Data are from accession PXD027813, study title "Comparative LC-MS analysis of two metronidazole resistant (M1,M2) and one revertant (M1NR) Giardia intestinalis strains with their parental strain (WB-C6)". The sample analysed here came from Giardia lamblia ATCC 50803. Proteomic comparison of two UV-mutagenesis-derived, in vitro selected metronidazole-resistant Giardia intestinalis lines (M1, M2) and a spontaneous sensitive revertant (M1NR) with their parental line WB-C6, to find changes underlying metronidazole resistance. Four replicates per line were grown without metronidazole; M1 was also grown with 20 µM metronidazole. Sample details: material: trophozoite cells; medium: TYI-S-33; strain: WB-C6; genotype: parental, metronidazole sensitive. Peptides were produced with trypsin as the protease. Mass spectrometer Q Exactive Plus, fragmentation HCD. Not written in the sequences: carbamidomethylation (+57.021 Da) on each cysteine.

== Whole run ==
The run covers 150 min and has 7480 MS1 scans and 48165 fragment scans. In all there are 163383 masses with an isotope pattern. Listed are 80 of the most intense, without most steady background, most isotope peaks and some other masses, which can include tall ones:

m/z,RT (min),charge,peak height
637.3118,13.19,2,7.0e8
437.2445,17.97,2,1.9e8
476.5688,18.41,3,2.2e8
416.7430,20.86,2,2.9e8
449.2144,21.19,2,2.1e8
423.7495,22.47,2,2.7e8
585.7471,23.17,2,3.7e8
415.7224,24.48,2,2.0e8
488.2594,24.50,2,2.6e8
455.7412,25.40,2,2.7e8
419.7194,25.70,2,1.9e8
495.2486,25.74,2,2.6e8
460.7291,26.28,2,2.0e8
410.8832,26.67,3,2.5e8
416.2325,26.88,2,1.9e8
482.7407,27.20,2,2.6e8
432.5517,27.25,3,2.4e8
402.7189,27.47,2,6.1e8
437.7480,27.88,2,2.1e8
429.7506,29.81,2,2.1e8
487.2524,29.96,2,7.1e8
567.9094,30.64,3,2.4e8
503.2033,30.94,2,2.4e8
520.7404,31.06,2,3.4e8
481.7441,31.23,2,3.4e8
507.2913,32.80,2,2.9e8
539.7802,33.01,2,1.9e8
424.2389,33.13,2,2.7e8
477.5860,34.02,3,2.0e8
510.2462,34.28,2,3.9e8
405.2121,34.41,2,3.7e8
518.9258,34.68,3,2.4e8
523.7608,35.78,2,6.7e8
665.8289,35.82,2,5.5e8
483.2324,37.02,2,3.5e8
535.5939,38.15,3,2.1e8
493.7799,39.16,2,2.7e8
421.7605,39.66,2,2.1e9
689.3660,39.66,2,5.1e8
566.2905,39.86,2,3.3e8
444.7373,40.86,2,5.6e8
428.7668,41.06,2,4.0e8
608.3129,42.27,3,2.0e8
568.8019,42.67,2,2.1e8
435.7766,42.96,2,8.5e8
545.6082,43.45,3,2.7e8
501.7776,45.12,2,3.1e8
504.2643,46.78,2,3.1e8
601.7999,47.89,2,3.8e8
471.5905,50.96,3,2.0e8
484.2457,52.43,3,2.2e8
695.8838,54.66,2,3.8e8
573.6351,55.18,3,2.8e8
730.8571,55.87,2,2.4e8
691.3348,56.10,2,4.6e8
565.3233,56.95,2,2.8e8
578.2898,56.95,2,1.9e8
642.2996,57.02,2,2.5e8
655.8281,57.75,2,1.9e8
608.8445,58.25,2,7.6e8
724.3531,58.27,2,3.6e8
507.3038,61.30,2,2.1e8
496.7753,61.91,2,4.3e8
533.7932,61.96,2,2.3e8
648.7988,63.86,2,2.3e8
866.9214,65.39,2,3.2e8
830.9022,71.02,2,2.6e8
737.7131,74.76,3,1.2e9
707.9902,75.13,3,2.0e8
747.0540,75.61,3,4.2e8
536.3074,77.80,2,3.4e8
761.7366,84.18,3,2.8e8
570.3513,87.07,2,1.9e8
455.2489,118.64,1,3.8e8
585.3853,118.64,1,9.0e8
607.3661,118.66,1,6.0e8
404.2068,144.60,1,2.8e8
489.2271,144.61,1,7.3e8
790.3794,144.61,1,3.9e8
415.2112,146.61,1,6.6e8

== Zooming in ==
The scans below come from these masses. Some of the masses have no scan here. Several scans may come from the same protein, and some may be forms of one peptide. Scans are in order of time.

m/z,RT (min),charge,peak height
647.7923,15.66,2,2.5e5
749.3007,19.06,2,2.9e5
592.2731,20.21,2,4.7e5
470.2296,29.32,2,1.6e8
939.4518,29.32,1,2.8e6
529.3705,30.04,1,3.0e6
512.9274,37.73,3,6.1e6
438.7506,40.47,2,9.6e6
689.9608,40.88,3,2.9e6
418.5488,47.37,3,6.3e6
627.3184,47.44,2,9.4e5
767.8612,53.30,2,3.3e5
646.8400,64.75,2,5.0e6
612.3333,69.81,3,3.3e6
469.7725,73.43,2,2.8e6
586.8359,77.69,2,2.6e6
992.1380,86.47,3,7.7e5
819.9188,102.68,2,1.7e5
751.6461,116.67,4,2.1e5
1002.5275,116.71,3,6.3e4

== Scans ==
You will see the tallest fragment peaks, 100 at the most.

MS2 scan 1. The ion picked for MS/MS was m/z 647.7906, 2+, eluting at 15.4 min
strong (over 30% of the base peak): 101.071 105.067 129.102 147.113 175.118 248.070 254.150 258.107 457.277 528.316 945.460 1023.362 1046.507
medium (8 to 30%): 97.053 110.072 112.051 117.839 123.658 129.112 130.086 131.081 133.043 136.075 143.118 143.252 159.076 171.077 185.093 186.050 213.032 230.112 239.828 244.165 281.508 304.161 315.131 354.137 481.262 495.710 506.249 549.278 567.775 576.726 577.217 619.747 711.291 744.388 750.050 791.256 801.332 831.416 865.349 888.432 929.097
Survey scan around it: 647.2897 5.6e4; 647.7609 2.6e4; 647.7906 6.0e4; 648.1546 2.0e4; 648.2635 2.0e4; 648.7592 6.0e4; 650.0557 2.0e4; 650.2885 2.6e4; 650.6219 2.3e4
Peak annotations: 147.113 = y1; 457.277 = y4; 528.316 = y5; 744.388 = y7; 831.416 = y8; 888.432 = y9; 945.460 = y10; 1046.507 = y11; 248.070 = b2; 129.102 = y1-H2O; 130.086 = y1-NH3; 133.043 = Imm-C(cam)
Possible sequences: {"SCTGGSSEAPNVK as its M+1 isotope": 0.99}

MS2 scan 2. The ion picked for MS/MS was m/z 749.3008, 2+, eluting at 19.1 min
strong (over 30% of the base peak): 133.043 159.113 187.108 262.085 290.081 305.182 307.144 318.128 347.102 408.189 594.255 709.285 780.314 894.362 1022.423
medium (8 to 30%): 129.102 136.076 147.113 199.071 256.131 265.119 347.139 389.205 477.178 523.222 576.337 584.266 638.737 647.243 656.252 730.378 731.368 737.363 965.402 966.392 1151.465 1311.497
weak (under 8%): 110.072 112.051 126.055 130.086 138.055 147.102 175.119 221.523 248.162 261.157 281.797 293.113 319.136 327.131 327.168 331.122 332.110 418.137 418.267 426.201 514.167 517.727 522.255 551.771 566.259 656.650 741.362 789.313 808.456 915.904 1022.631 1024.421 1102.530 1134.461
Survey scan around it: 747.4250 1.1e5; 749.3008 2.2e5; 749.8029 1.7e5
Peak annotations: 147.113 = y1; 307.144 = y2; 408.189 = y3; 523.222 = y4; 594.255 = y5; 709.285 = y6; 780.314 = y7; 894.362 = y8; 965.402 = y9; 1022.423 = y10; 1151.465 = y11; 1311.497 = y12; 656.252 = y12 2+; 187.108 = b2; 347.139 = b3; 129.102 = y1-H2O; 130.086 = y1-NH3; 647.243 = y12-H2O 2+; 159.113 = a2; 262.085 = TC internal; 290.081 = CE internal; 347.102 = CEG internal; 418.137 = CEGA internal; 133.043 = Imm-C(cam)
Possible sequences: {"SVCEGANADADTCK": 0.99}

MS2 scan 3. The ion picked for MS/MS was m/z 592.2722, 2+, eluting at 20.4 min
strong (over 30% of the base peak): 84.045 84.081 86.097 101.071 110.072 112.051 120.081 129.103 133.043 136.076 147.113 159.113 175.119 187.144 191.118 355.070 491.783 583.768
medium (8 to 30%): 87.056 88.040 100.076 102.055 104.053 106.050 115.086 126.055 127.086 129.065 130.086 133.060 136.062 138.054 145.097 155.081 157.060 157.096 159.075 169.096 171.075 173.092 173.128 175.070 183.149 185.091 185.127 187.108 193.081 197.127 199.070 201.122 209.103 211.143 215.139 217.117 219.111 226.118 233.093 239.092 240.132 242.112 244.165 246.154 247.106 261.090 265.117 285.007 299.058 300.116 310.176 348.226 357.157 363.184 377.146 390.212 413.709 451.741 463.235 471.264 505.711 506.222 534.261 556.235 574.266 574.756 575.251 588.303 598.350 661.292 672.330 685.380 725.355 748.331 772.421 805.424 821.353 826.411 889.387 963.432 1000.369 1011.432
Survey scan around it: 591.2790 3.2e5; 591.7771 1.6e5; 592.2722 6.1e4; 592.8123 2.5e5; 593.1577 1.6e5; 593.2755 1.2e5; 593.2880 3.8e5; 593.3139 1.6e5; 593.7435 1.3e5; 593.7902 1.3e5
Peak annotations: 147.113 = y1; 310.176 = y2; 534.261 = y4; 173.092 = b2; 129.103 = y1-H2O; 130.086 = y1-NH3; 155.081 = b2-H2O; 242.112 = b3-H2O; 145.097 = a2; 84.045 = Imm-Q-NH3; 84.081 = Imm-K-NH3; 88.040 = Imm-D; 101.071 = Imm-Q; 110.072 = Imm-H; 120.081 = Imm-F; 136.076 = Imm-Y
Possible sequences: {"ATSFQDHSYK": 0.45, "something else": 0.55}

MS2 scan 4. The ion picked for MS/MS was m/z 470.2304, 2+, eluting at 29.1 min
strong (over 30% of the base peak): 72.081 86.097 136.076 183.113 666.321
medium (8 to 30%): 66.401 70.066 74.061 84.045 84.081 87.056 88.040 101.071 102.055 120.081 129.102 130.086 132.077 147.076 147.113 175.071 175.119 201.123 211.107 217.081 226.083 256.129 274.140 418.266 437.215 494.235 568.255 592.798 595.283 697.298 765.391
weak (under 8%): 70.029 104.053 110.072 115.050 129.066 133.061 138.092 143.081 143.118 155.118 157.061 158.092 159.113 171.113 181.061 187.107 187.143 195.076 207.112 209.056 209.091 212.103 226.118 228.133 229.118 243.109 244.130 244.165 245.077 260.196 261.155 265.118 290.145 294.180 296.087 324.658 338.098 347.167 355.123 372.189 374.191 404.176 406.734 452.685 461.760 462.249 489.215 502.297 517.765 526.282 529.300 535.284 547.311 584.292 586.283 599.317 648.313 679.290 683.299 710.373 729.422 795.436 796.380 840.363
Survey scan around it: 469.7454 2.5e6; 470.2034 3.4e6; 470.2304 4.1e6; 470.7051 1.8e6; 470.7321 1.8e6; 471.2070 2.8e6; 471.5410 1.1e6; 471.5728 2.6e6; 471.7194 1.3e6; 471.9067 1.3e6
Peak annotations: 175.119 = y1; 595.283 = y4; 666.321 = y5; 187.107 = b2; 274.140 = b3; 158.092 = y1-NH3; 648.313 = y5-H2O; 324.658 = y5-H2O 2+; 256.129 = b3-H2O; 159.113 = a2; 72.081 = Imm-V; 84.045 = Imm-E-H2O; 101.071 = Imm-Q; 102.055 = Imm-E; 136.076 = Imm-Y
Possible sequences: {"SVSAYEQR": 0.90}

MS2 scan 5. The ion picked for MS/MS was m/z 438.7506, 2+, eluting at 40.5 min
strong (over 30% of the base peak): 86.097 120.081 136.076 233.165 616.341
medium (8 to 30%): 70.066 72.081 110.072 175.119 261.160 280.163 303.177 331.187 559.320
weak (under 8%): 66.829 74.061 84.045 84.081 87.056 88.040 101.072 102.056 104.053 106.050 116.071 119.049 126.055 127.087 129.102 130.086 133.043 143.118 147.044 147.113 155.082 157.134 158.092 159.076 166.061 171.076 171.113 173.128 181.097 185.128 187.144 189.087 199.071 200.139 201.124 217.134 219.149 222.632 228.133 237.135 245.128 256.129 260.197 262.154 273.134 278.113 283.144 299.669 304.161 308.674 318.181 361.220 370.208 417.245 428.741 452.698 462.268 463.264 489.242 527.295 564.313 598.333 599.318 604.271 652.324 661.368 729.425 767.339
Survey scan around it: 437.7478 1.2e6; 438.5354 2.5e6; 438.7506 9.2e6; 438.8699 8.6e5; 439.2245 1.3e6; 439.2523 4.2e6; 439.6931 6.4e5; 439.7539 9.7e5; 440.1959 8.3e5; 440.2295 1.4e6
Peak annotations: 175.119 = y1; 262.154 = y2; 361.220 = y3; 462.268 = y4; 559.320 = y5; 280.163 = y5 2+; 616.341 = y6; 308.674 = y6 2+; 729.425 = y7; 261.160 = b2; 318.181 = b3; 158.092 = y1-NH3; 222.632 = y4-H2O 2+; 598.333 = y6-H2O; 599.318 = y6-NH3; 299.669 = y6-H2O 2+; 233.165 = a2; 127.087 = GP-CO internal; 143.118 = LG-CO internal; 155.082 = GP internal; 171.113 = LG internal; 173.128 = TV-CO internal; 201.124 = TV internal; 256.129 = GPT internal; 70.066 = Imm-P; 72.081 = Imm-V; 74.061 = Imm-T; 86.097 = Imm-L/I; 120.081 = Imm-F
Possible sequences: {"FLGPTVSR": 0.99}

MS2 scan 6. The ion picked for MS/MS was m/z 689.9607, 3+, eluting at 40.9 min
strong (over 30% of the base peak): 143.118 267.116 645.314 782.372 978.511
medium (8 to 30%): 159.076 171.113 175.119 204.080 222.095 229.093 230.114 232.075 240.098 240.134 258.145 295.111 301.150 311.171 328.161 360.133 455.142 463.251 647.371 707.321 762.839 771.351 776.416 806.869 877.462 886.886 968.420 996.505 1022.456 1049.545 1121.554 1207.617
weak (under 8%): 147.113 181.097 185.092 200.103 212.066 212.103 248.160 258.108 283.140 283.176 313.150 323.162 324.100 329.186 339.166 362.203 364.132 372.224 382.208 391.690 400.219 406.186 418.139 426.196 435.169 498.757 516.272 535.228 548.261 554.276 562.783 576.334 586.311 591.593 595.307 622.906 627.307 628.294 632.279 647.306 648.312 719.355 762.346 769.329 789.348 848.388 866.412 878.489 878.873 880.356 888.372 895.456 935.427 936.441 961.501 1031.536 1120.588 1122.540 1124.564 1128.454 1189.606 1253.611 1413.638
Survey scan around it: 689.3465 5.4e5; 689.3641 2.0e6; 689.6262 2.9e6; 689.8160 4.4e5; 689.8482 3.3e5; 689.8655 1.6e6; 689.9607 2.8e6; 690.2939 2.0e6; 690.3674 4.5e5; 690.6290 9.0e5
Peak annotations: 175.119 = y1; 548.261 = y5; 645.314 = y6; 323.162 = y6 2+; 782.372 = y7; 391.690 = y7 2+; 895.456 = y8; 996.505 = y9; 498.757 = y9 2+; 1124.564 = y10; 562.783 = y10 2+; 1253.611 = y11; 627.307 = y11 2+; 1413.638 = y12; 707.321 = y12 2+; 771.351 = y13 2+; 806.869 = y14 2+; 886.886 = y15 2+; 591.593 = y15 3+; 968.420 = y16 2+; 295.111 = b2; 455.142 = b3; 628.294 = y6-NH3; 554.276 = y10-NH3 2+; 762.346 = y13-H2O 2+; 762.839 = y13-NH3 2+; 267.116 = a2; 200.103 = AQ internal; 204.080 = CA-CO internal; 212.103 = PGG internal; 230.114 = QT internal; 232.075 = CA internal; 240.098 = EQ-H2O internal; 258.108 = EQ internal; 324.100 = YC internal; 360.133 = CAQ internal; 418.139 = QCE internal
Possible sequences: {"MYCAQCEQTLHPGGCVR as its M+1 isotope": 0.99}

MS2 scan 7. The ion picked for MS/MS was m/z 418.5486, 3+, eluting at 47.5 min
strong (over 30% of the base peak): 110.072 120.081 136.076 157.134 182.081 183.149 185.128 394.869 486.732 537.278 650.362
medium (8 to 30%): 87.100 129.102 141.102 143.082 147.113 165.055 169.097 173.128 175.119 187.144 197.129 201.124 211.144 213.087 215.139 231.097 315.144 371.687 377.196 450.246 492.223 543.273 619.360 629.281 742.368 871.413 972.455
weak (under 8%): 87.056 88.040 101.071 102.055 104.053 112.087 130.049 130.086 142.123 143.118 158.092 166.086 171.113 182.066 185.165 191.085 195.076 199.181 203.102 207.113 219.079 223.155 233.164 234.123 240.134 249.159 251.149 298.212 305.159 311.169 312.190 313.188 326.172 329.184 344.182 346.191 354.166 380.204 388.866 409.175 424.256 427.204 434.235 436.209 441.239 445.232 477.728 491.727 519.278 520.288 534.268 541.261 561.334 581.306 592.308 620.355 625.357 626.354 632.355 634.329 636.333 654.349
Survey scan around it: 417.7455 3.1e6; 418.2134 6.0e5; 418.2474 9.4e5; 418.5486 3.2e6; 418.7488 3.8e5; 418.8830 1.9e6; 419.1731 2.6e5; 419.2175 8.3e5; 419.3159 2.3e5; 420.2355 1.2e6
Peak annotations: 175.119 = y1; 377.196 = y3; 492.223 = y4; 629.281 = y5; 315.144 = y5 2+; 742.368 = y6; 371.687 = y6 2+; 871.413 = y7; 436.209 = y7 2+; 972.455 = y8; 486.732 = y8 2+; 543.273 = y9 2+; 394.869 = y10 3+; 169.097 = b2; 625.357 = b6; 158.092 = y1-NH3; 427.204 = y7-H2O 2+; 477.728 = y8-H2O 2+; 534.268 = y9-H2O 2+; 141.102 = a2; 312.190 = PLT internal; 326.172 = LTE-H2O internal; 344.182 = LTE internal; 88.040 = Imm-D; 102.055 = Imm-E; 104.053 = Imm-M; 110.072 = Imm-H; 112.087 = Imm-R-NH3
Possible sequences: {"APLTELHDAMR": 0.99}
Probable co-eluting peptide: AIISGAFR/2 at m/z 417.75, with 185.128 = b2; 298.212 = b3; 450.246 = y4; 537.278 = y5; 650.362 = y6

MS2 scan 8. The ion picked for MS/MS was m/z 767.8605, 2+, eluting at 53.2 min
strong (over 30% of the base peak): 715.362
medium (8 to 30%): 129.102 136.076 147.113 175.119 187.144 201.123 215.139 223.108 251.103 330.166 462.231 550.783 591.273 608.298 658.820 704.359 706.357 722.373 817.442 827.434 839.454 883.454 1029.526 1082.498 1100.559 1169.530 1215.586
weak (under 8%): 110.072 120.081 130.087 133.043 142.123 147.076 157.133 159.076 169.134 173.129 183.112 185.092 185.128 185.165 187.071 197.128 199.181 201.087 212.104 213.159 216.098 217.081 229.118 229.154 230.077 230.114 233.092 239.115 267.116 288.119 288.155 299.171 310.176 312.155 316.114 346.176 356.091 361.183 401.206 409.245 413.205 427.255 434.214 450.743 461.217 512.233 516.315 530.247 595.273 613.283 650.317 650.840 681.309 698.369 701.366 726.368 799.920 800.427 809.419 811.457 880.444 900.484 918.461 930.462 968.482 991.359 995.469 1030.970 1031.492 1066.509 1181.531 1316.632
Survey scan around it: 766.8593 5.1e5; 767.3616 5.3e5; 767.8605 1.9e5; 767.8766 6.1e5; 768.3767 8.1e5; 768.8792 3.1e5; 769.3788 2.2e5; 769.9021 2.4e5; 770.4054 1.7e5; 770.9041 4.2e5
Peak annotations: 147.113 = y1; 310.176 = y2; 409.245 = y3; 722.373 = y6; 880.444 = y8; 995.469 = y9; 1082.498 = y10; 1169.530 = y11; 251.103 = b2; 129.102 = y1-H2O; 130.087 = y1-NH3; 608.298 = y5-NH3; 704.359 = y6-H2O; 233.092 = b2-H2O; 346.176 = b3-H2O; 223.108 = a2; 288.155 = SIS internal; 413.205 = PSEV internal; 136.076 = Imm-Y
Possible sequences: {"YSISSDASPSEVYK as its M+2 isotope": 0.99}

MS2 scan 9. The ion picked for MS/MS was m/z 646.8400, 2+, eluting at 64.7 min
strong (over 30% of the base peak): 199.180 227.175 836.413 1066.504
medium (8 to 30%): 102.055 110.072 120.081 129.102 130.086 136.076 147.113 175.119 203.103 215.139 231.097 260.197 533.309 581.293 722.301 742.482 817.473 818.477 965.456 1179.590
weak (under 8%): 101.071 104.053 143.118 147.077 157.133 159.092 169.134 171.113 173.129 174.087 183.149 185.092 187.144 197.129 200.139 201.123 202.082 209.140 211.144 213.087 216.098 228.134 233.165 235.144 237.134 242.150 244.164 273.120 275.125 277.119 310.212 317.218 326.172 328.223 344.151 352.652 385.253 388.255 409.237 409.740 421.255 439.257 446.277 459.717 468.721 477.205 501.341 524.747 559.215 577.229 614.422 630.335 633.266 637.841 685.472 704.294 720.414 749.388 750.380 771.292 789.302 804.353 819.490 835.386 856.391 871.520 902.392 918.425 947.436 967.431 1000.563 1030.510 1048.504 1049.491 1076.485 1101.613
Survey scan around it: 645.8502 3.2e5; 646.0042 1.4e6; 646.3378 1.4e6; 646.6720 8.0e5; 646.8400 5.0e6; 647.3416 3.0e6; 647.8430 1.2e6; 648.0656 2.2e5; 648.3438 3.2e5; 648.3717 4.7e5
Peak annotations: 147.113 = y1; 260.197 = y2; 446.277 = y3; 533.309 = y4; 749.388 = y6; 836.413 = y7; 965.456 = y8; 1066.504 = y9; 1179.590 = y10; 227.175 = b2; 328.223 = b3; 129.102 = y1-H2O; 130.086 = y1-NH3; 524.747 = y9-H2O 2+; 581.293 = y10-H2O 2+; 310.212 = b3-H2O; 439.257 = b4-H2O; 199.180 = a2; 637.841 = precursor-H2O 2+; 187.144 = LT-CO internal; 197.129 = LT-H2O internal; 203.103 = TE-CO internal; 213.087 = TE-H2O internal; 215.139 = LT internal; 231.097 = TE internal; 102.055 = Imm-E; 159.092 = Imm-W
Possible sequences: {"ILTESTDSWIK": 0.99}

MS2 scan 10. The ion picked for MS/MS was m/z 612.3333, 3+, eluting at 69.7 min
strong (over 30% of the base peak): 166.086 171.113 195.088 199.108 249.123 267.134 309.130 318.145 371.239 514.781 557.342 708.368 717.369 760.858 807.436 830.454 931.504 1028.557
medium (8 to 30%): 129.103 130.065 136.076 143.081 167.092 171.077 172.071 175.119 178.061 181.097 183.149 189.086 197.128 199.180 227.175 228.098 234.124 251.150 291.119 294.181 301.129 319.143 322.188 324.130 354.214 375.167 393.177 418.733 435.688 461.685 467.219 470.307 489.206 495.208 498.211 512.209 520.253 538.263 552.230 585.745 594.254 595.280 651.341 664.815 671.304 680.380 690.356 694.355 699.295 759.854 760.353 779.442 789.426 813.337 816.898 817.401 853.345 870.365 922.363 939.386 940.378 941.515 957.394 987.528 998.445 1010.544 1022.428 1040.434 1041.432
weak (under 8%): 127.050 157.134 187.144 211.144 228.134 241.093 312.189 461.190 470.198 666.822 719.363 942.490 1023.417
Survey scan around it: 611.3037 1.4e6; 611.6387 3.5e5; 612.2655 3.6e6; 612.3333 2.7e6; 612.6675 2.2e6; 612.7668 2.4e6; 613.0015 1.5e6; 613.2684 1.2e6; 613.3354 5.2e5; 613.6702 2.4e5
Peak annotations: 175.119 = y1; 371.239 = y3; 470.307 = y4; 557.342 = y5; 717.369 = y6; 830.454 = y7; 931.504 = y8; 1028.557 = y9; 514.781 = y9 2+; 251.150 = b2; 322.188 = b3; 538.263 = b5; 651.341 = b6; 708.368 = b7; 807.436 = b8; 354.214 = y3-NH3; 1010.544 = y9-H2O; 520.253 = b5-H2O; 690.356 = b7-H2O; 789.426 = b8-H2O; 987.528 = b10-H2O; 779.442 = a8; 294.181 = PTL-H2O internal; 312.189 = PTL internal; 324.130 = HAD internal; 375.167 = TLC internal
Possible sequences: {"LHADTLGVPTLCSVPVR": 0.99}

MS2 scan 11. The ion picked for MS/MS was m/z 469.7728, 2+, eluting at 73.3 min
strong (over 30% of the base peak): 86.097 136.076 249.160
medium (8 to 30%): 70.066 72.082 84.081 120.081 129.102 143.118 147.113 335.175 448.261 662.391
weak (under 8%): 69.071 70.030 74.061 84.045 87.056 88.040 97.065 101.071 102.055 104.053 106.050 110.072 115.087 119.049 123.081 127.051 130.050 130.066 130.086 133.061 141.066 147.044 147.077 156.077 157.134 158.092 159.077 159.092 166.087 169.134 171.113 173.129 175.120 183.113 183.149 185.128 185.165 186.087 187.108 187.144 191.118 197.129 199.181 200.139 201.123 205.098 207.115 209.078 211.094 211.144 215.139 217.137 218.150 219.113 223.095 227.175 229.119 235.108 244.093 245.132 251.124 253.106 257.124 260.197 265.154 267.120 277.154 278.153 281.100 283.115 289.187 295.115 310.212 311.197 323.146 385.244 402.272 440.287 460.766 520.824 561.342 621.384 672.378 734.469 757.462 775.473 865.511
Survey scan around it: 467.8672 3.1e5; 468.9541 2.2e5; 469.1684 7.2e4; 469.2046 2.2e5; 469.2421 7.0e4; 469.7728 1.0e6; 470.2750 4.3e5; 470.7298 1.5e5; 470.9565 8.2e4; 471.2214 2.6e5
Peak annotations: 147.113 = y1; 278.153 = y2; 335.175 = y3; 448.261 = y4; 561.342 = y5; 662.391 = y6; 775.473 = y7; 277.154 = b2; 129.102 = y1-H2O; 130.086 = y1-NH3; 757.462 = y7-H2O; 249.160 = a2; 460.766 = precursor-H2O 2+; 143.118 = LG-CO internal; 171.113 = LG internal; 187.144 = LT-CO internal; 197.129 = LT-H2O internal; 199.181 = LL-CO internal; 215.139 = LT internal; 227.175 = LL internal; 385.244 = TLLG internal; 74.061 = Imm-T; 84.081 = Imm-K-NH3; 86.097 = Imm-L/I; 104.053 = Imm-M; 136.076 = Imm-Y
Possible sequences: {"YLTLLGMK": 0.99}

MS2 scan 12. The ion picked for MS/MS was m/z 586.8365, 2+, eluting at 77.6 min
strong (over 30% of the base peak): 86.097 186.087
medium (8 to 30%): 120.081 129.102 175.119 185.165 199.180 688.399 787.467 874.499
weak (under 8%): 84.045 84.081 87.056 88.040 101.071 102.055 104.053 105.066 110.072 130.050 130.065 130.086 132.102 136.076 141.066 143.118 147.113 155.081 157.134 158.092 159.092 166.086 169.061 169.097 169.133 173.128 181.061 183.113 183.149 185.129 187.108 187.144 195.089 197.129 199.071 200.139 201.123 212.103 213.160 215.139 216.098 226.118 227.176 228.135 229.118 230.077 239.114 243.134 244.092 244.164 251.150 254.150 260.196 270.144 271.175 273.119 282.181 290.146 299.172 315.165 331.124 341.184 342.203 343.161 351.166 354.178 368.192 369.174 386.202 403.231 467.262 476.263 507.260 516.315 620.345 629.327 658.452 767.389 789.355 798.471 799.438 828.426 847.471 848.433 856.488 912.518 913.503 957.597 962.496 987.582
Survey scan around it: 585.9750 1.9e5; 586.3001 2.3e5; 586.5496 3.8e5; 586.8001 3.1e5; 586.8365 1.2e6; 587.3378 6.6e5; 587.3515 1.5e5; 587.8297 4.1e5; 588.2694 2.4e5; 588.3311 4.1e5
Peak annotations: 175.119 = y1; 290.146 = y2; 403.231 = y3; 516.315 = y4; 688.399 = y6; 787.467 = y7; 874.499 = y8; 987.582 = y9; 186.087 = b2; 299.172 = b3; 386.202 = b4; 273.119 = y2-NH3; 856.488 = y8-H2O; 169.061 = b2-NH3; 368.192 = b4-H2O; 369.174 = b4-NH3; 467.262 = b5-H2O; 158.092 = a2; 271.175 = a3; 157.134 = AL-CO internal; 169.097 = SV-H2O internal; 173.128 = LS-CO internal; 183.113 = LS-H2O internal; 185.129 = AL internal; 187.108 = SV internal; 199.180 = LL-CO internal; 200.139 = NL-CO internal; 201.123 = LS internal; 227.176 = LL internal; 228.135 = NL internal; 229.118 = LD internal; 315.165 = NLS internal; 342.203 = LLD internal; 86.097 = Imm-L/I; 87.056 = Imm-N; 88.040 = Imm-D
Possible sequences: {"ANLSVTALLDR": 0.99}

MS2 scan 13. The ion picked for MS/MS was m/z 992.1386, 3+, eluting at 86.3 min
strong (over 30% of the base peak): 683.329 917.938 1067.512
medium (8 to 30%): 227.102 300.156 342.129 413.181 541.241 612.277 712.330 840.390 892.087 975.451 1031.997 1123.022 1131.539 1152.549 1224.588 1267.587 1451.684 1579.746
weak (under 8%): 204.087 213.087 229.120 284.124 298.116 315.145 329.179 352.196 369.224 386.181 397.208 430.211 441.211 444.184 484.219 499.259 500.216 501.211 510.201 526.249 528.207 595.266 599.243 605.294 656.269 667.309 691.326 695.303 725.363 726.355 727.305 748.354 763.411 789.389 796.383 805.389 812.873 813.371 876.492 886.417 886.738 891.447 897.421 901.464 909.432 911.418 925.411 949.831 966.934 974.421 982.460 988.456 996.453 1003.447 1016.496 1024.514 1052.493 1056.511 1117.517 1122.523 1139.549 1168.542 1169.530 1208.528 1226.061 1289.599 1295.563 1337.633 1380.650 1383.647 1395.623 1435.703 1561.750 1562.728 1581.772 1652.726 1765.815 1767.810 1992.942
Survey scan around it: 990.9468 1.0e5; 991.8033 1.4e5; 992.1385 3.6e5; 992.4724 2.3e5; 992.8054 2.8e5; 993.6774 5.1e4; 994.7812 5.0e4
Peak annotations: 369.224 = y3; 683.329 = y6; 691.326 = y12 2+; 748.354 = y13 2+; 812.873 = y14 2+; 917.938 = y16 2+; 975.451 = y17 2+; 1067.512 = y19 2+; 1131.539 = y20 2+; 1224.588 = y21 2+; 1337.633 = y23 2+; 892.087 = y23 3+; 1451.684 = y25 2+; 300.156 = b3; 397.208 = b4; 526.249 = b5; 712.330 = b6; 840.390 = b7; 911.418 = b8; 1024.514 = b9; 1139.549 = b10; 1031.997 = b18 2+; 352.196 = y3-NH3; 909.432 = y16-NH3 2+; 966.934 = y17-NH3 2+; 1123.022 = y20-NH3 2+; 1122.523 = b10-NH3; 213.087 = DP internal; 227.102 = PE internal; 229.120 = LD internal; 315.145 = WQ internal; 342.129 = DPE internal; 386.181 = WQA internal; 413.181 = PEW internal; 444.184 = EWQ internal; 528.207 = DPEW internal; 541.241 = PEWQ internal; 612.277 = PEWQA internal; 725.363 = PEWQAI internal; 813.371 = y14 2+ iso1
Possible sequences: {"ALDPEWQAIDPIENGRPCIDPGCPPR as its M+1 isotope": 0.99}

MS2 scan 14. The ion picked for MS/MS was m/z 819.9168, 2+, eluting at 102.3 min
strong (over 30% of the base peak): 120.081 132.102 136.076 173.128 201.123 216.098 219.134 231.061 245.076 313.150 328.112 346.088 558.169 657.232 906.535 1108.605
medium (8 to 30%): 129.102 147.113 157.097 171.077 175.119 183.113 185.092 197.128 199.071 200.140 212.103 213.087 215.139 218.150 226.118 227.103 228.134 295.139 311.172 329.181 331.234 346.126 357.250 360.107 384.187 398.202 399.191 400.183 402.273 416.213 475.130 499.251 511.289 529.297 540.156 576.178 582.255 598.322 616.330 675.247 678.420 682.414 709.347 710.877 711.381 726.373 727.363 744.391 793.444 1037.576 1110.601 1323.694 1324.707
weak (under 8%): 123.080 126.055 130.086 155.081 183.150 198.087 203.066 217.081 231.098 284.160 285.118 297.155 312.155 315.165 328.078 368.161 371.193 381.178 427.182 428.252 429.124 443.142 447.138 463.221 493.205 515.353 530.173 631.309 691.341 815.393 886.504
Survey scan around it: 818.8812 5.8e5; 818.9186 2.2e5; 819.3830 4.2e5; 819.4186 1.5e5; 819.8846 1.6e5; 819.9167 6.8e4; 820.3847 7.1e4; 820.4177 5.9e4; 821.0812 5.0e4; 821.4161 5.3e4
Peak annotations: 147.113 = y1; 218.150 = y2; 331.234 = y3; 402.273 = y4; 515.353 = y5; 678.420 = y6; 793.444 = y7; 906.535 = y8; 1037.576 = y9; 1108.605 = y10; 1323.694 = y12; 710.877 = y13 2+; 217.081 = b2; 129.102 = y1-H2O; 130.086 = y1-NH3; 200.140 = y2-H2O; 201.123 = y2-NH3; 199.071 = b2-H2O; 582.255 = b6-H2O; 136.076 = Imm-Y; 711.381 = y13 2+ iso1; 1324.707 = y12 iso1
Possible sequences: {"ESPSQAMLDYLALAK as its M+2 isotope": 0.99}

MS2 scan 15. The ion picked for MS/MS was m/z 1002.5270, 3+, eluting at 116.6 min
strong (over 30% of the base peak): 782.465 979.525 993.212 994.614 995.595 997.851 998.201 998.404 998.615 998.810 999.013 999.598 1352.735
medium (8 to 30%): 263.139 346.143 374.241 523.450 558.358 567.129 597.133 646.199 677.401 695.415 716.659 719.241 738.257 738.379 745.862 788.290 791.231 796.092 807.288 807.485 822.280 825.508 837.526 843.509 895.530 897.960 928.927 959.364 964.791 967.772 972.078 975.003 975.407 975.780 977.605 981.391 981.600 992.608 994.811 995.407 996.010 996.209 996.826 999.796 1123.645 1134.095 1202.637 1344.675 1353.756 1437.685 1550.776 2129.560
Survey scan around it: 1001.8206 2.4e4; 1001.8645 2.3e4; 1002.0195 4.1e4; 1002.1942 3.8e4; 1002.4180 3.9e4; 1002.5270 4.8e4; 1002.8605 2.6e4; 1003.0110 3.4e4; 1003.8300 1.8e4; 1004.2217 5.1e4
Peak annotations: 374.241 = y4; 558.358 = y6; 695.415 = y7; 782.465 = y8; 895.530 = y9; 1123.645 = y11; 1352.735 = y13; 738.379 = b7; 979.525 = b10; 1437.685 = b14; 1550.776 = b15
Possible sequences: {"SALTDLHGALLDDDLTTQDLLSHALGIGK as its M+2 isotope": 0.85, "SALTDLHGALLDDDLTTQ[Deamidated]DLLSHALGIGK as its M+1 isotope": 0.05}

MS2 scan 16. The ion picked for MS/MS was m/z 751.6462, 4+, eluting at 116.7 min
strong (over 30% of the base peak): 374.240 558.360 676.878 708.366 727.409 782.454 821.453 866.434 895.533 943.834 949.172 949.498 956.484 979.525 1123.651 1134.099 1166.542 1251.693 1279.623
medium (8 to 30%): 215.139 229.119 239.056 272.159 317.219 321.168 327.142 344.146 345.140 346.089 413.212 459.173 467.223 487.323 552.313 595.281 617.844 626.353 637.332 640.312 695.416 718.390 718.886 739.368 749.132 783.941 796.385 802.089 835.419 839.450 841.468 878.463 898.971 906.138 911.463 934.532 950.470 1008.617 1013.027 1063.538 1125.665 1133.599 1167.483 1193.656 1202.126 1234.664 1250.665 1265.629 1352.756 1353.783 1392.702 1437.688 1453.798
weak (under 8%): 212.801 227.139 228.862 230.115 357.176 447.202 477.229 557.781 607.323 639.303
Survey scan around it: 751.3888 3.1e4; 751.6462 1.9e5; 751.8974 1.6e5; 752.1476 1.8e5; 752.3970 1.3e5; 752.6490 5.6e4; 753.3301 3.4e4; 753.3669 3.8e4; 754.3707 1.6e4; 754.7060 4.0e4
Peak annotations: 317.219 = y3; 374.240 = y4; 487.323 = y5; 558.360 = y6; 695.416 = y7; 782.454 = y8; 895.533 = y9; 1008.617 = y10; 1123.651 = y11; 1251.693 = y12; 626.353 = y12 2+; 1352.756 = y13; 676.878 = y13 2+; 1453.798 = y14; 727.409 = y14 2+; 783.941 = y15 2+; 841.468 = y16 2+; 898.971 = y17 2+; 956.484 = y18 2+; 1013.027 = y19 2+; 1133.599 = y22 2+; 1202.126 = y23 2+; 839.450 = y24 3+; 911.463 = y26 3+; 949.172 = y27 3+; 272.159 = b3; 866.434 = b9; 979.525 = b10; 1437.688 = b14; 1234.664 = y12-NH3; 617.844 = y12-NH3 2+; 718.390 = y14-H2O 2+; 718.886 = y14-NH3 2+; 215.139 = LT internal; 229.119 = DL internal; 230.115 = TQ internal; 344.146 = LDD internal; 345.140 = TQD internal; 346.089 = DDD internal; 357.176 = QDL internal; 459.173 = LDDD internal; 467.223 = TDLH internal; 949.498 = y27 3+ iso1; 1134.099 = y22 2+ iso1
Possible sequences: {"SALTDLHGALLDDDLTTQDLLSHALGIGK": 0.99}

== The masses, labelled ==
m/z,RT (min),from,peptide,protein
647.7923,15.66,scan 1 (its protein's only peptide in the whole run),SCTGGSSEAPNVK as its M+1 isotope,TSP11 (rests on one peptide)
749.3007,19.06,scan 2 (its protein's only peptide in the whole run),SVCEGANADADTCK,TSP11 (rests on one peptide)
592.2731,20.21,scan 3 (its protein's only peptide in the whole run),ATSFQDHSYK (only a guess),"Uncharacterized protein (A8BPY0), if the peptide is right (rests on one peptide)"
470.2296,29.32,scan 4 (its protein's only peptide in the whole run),SVSAYEQR,Sas10 domain-containing protein (A8BDI3) (rests on one peptide)
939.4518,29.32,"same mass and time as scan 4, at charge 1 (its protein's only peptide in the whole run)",SVSAYEQR,Sas10 domain-containing protein (A8BDI3) (rests on one peptide)
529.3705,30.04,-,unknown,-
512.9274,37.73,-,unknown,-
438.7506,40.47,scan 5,FLGPTVSR,Hybrid cluster protein (A8BLL4)
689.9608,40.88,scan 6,MYCAQCEQTLHPGGCVR as its M+1 isotope,Hybrid cluster protein (A8BLL4)
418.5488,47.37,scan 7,APLTELHDAMR,Hybrid cluster protein (A8BLL4)
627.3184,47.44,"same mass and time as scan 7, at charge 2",APLTELHDAMR,Hybrid cluster protein (A8BLL4)
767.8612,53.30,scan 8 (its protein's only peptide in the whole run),YSISSDASPSEVYK as its M+2 isotope,Uncharacterized protein (A8BPY0) (rests on one peptide)
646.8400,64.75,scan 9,ILTESTDSWIK,Hybrid cluster protein (A8BLL4)
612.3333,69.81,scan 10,LHADTLGVPTLCSVPVR,Hybrid cluster protein (A8BLL4)
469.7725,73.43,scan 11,YLTLLGMK,Hybrid cluster protein (A8BLL4)
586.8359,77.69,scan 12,ANLSVTALLDR,Hybrid cluster protein (A8BLL4)
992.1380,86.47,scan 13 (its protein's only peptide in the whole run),ALDPEWQAIDPIENGRPCIDPGCPPR as its M+1 isotope,Uncharacterized protein (A8BPY0) (rests on one peptide)
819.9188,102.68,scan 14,ESPSQAMLDYLALAK as its M+2 isotope,Hybrid cluster protein (A8BLL4)
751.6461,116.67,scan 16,SALTDLHGALLDDDLTTQDLLSHALGIGK,Hybrid cluster protein (A8BLL4)
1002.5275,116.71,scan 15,SALTDLHGALLDDDLTTQDLLSHALGIGK as its M+2 isotope,Hybrid cluster protein (A8BLL4)

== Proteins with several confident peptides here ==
- Scans 1 and 2: 2 peptides of Major surface trophozoite antigen 11 (TSP11, Q03185). These scans cover residues 199-211 and 494-507 of its 667 residues.
- Scans 5, 6, 7, 9, 10, 11, 12, 14, 15 and 16: 9 peptides of Hybrid cluster protein (GL50803_003042, A8BLL4). These scans cover residues 13-29, 87-94, 101-115, 117-127, 151-158 and 176-243 of its 568 residues.
- Scans 8 and 13: 2 peptides of Uncharacterized protein (GL50803_0015605, A8BPY0). These scans cover residues 67-92 and 175-188 of its 382 residues. Scan 3 may belong here too.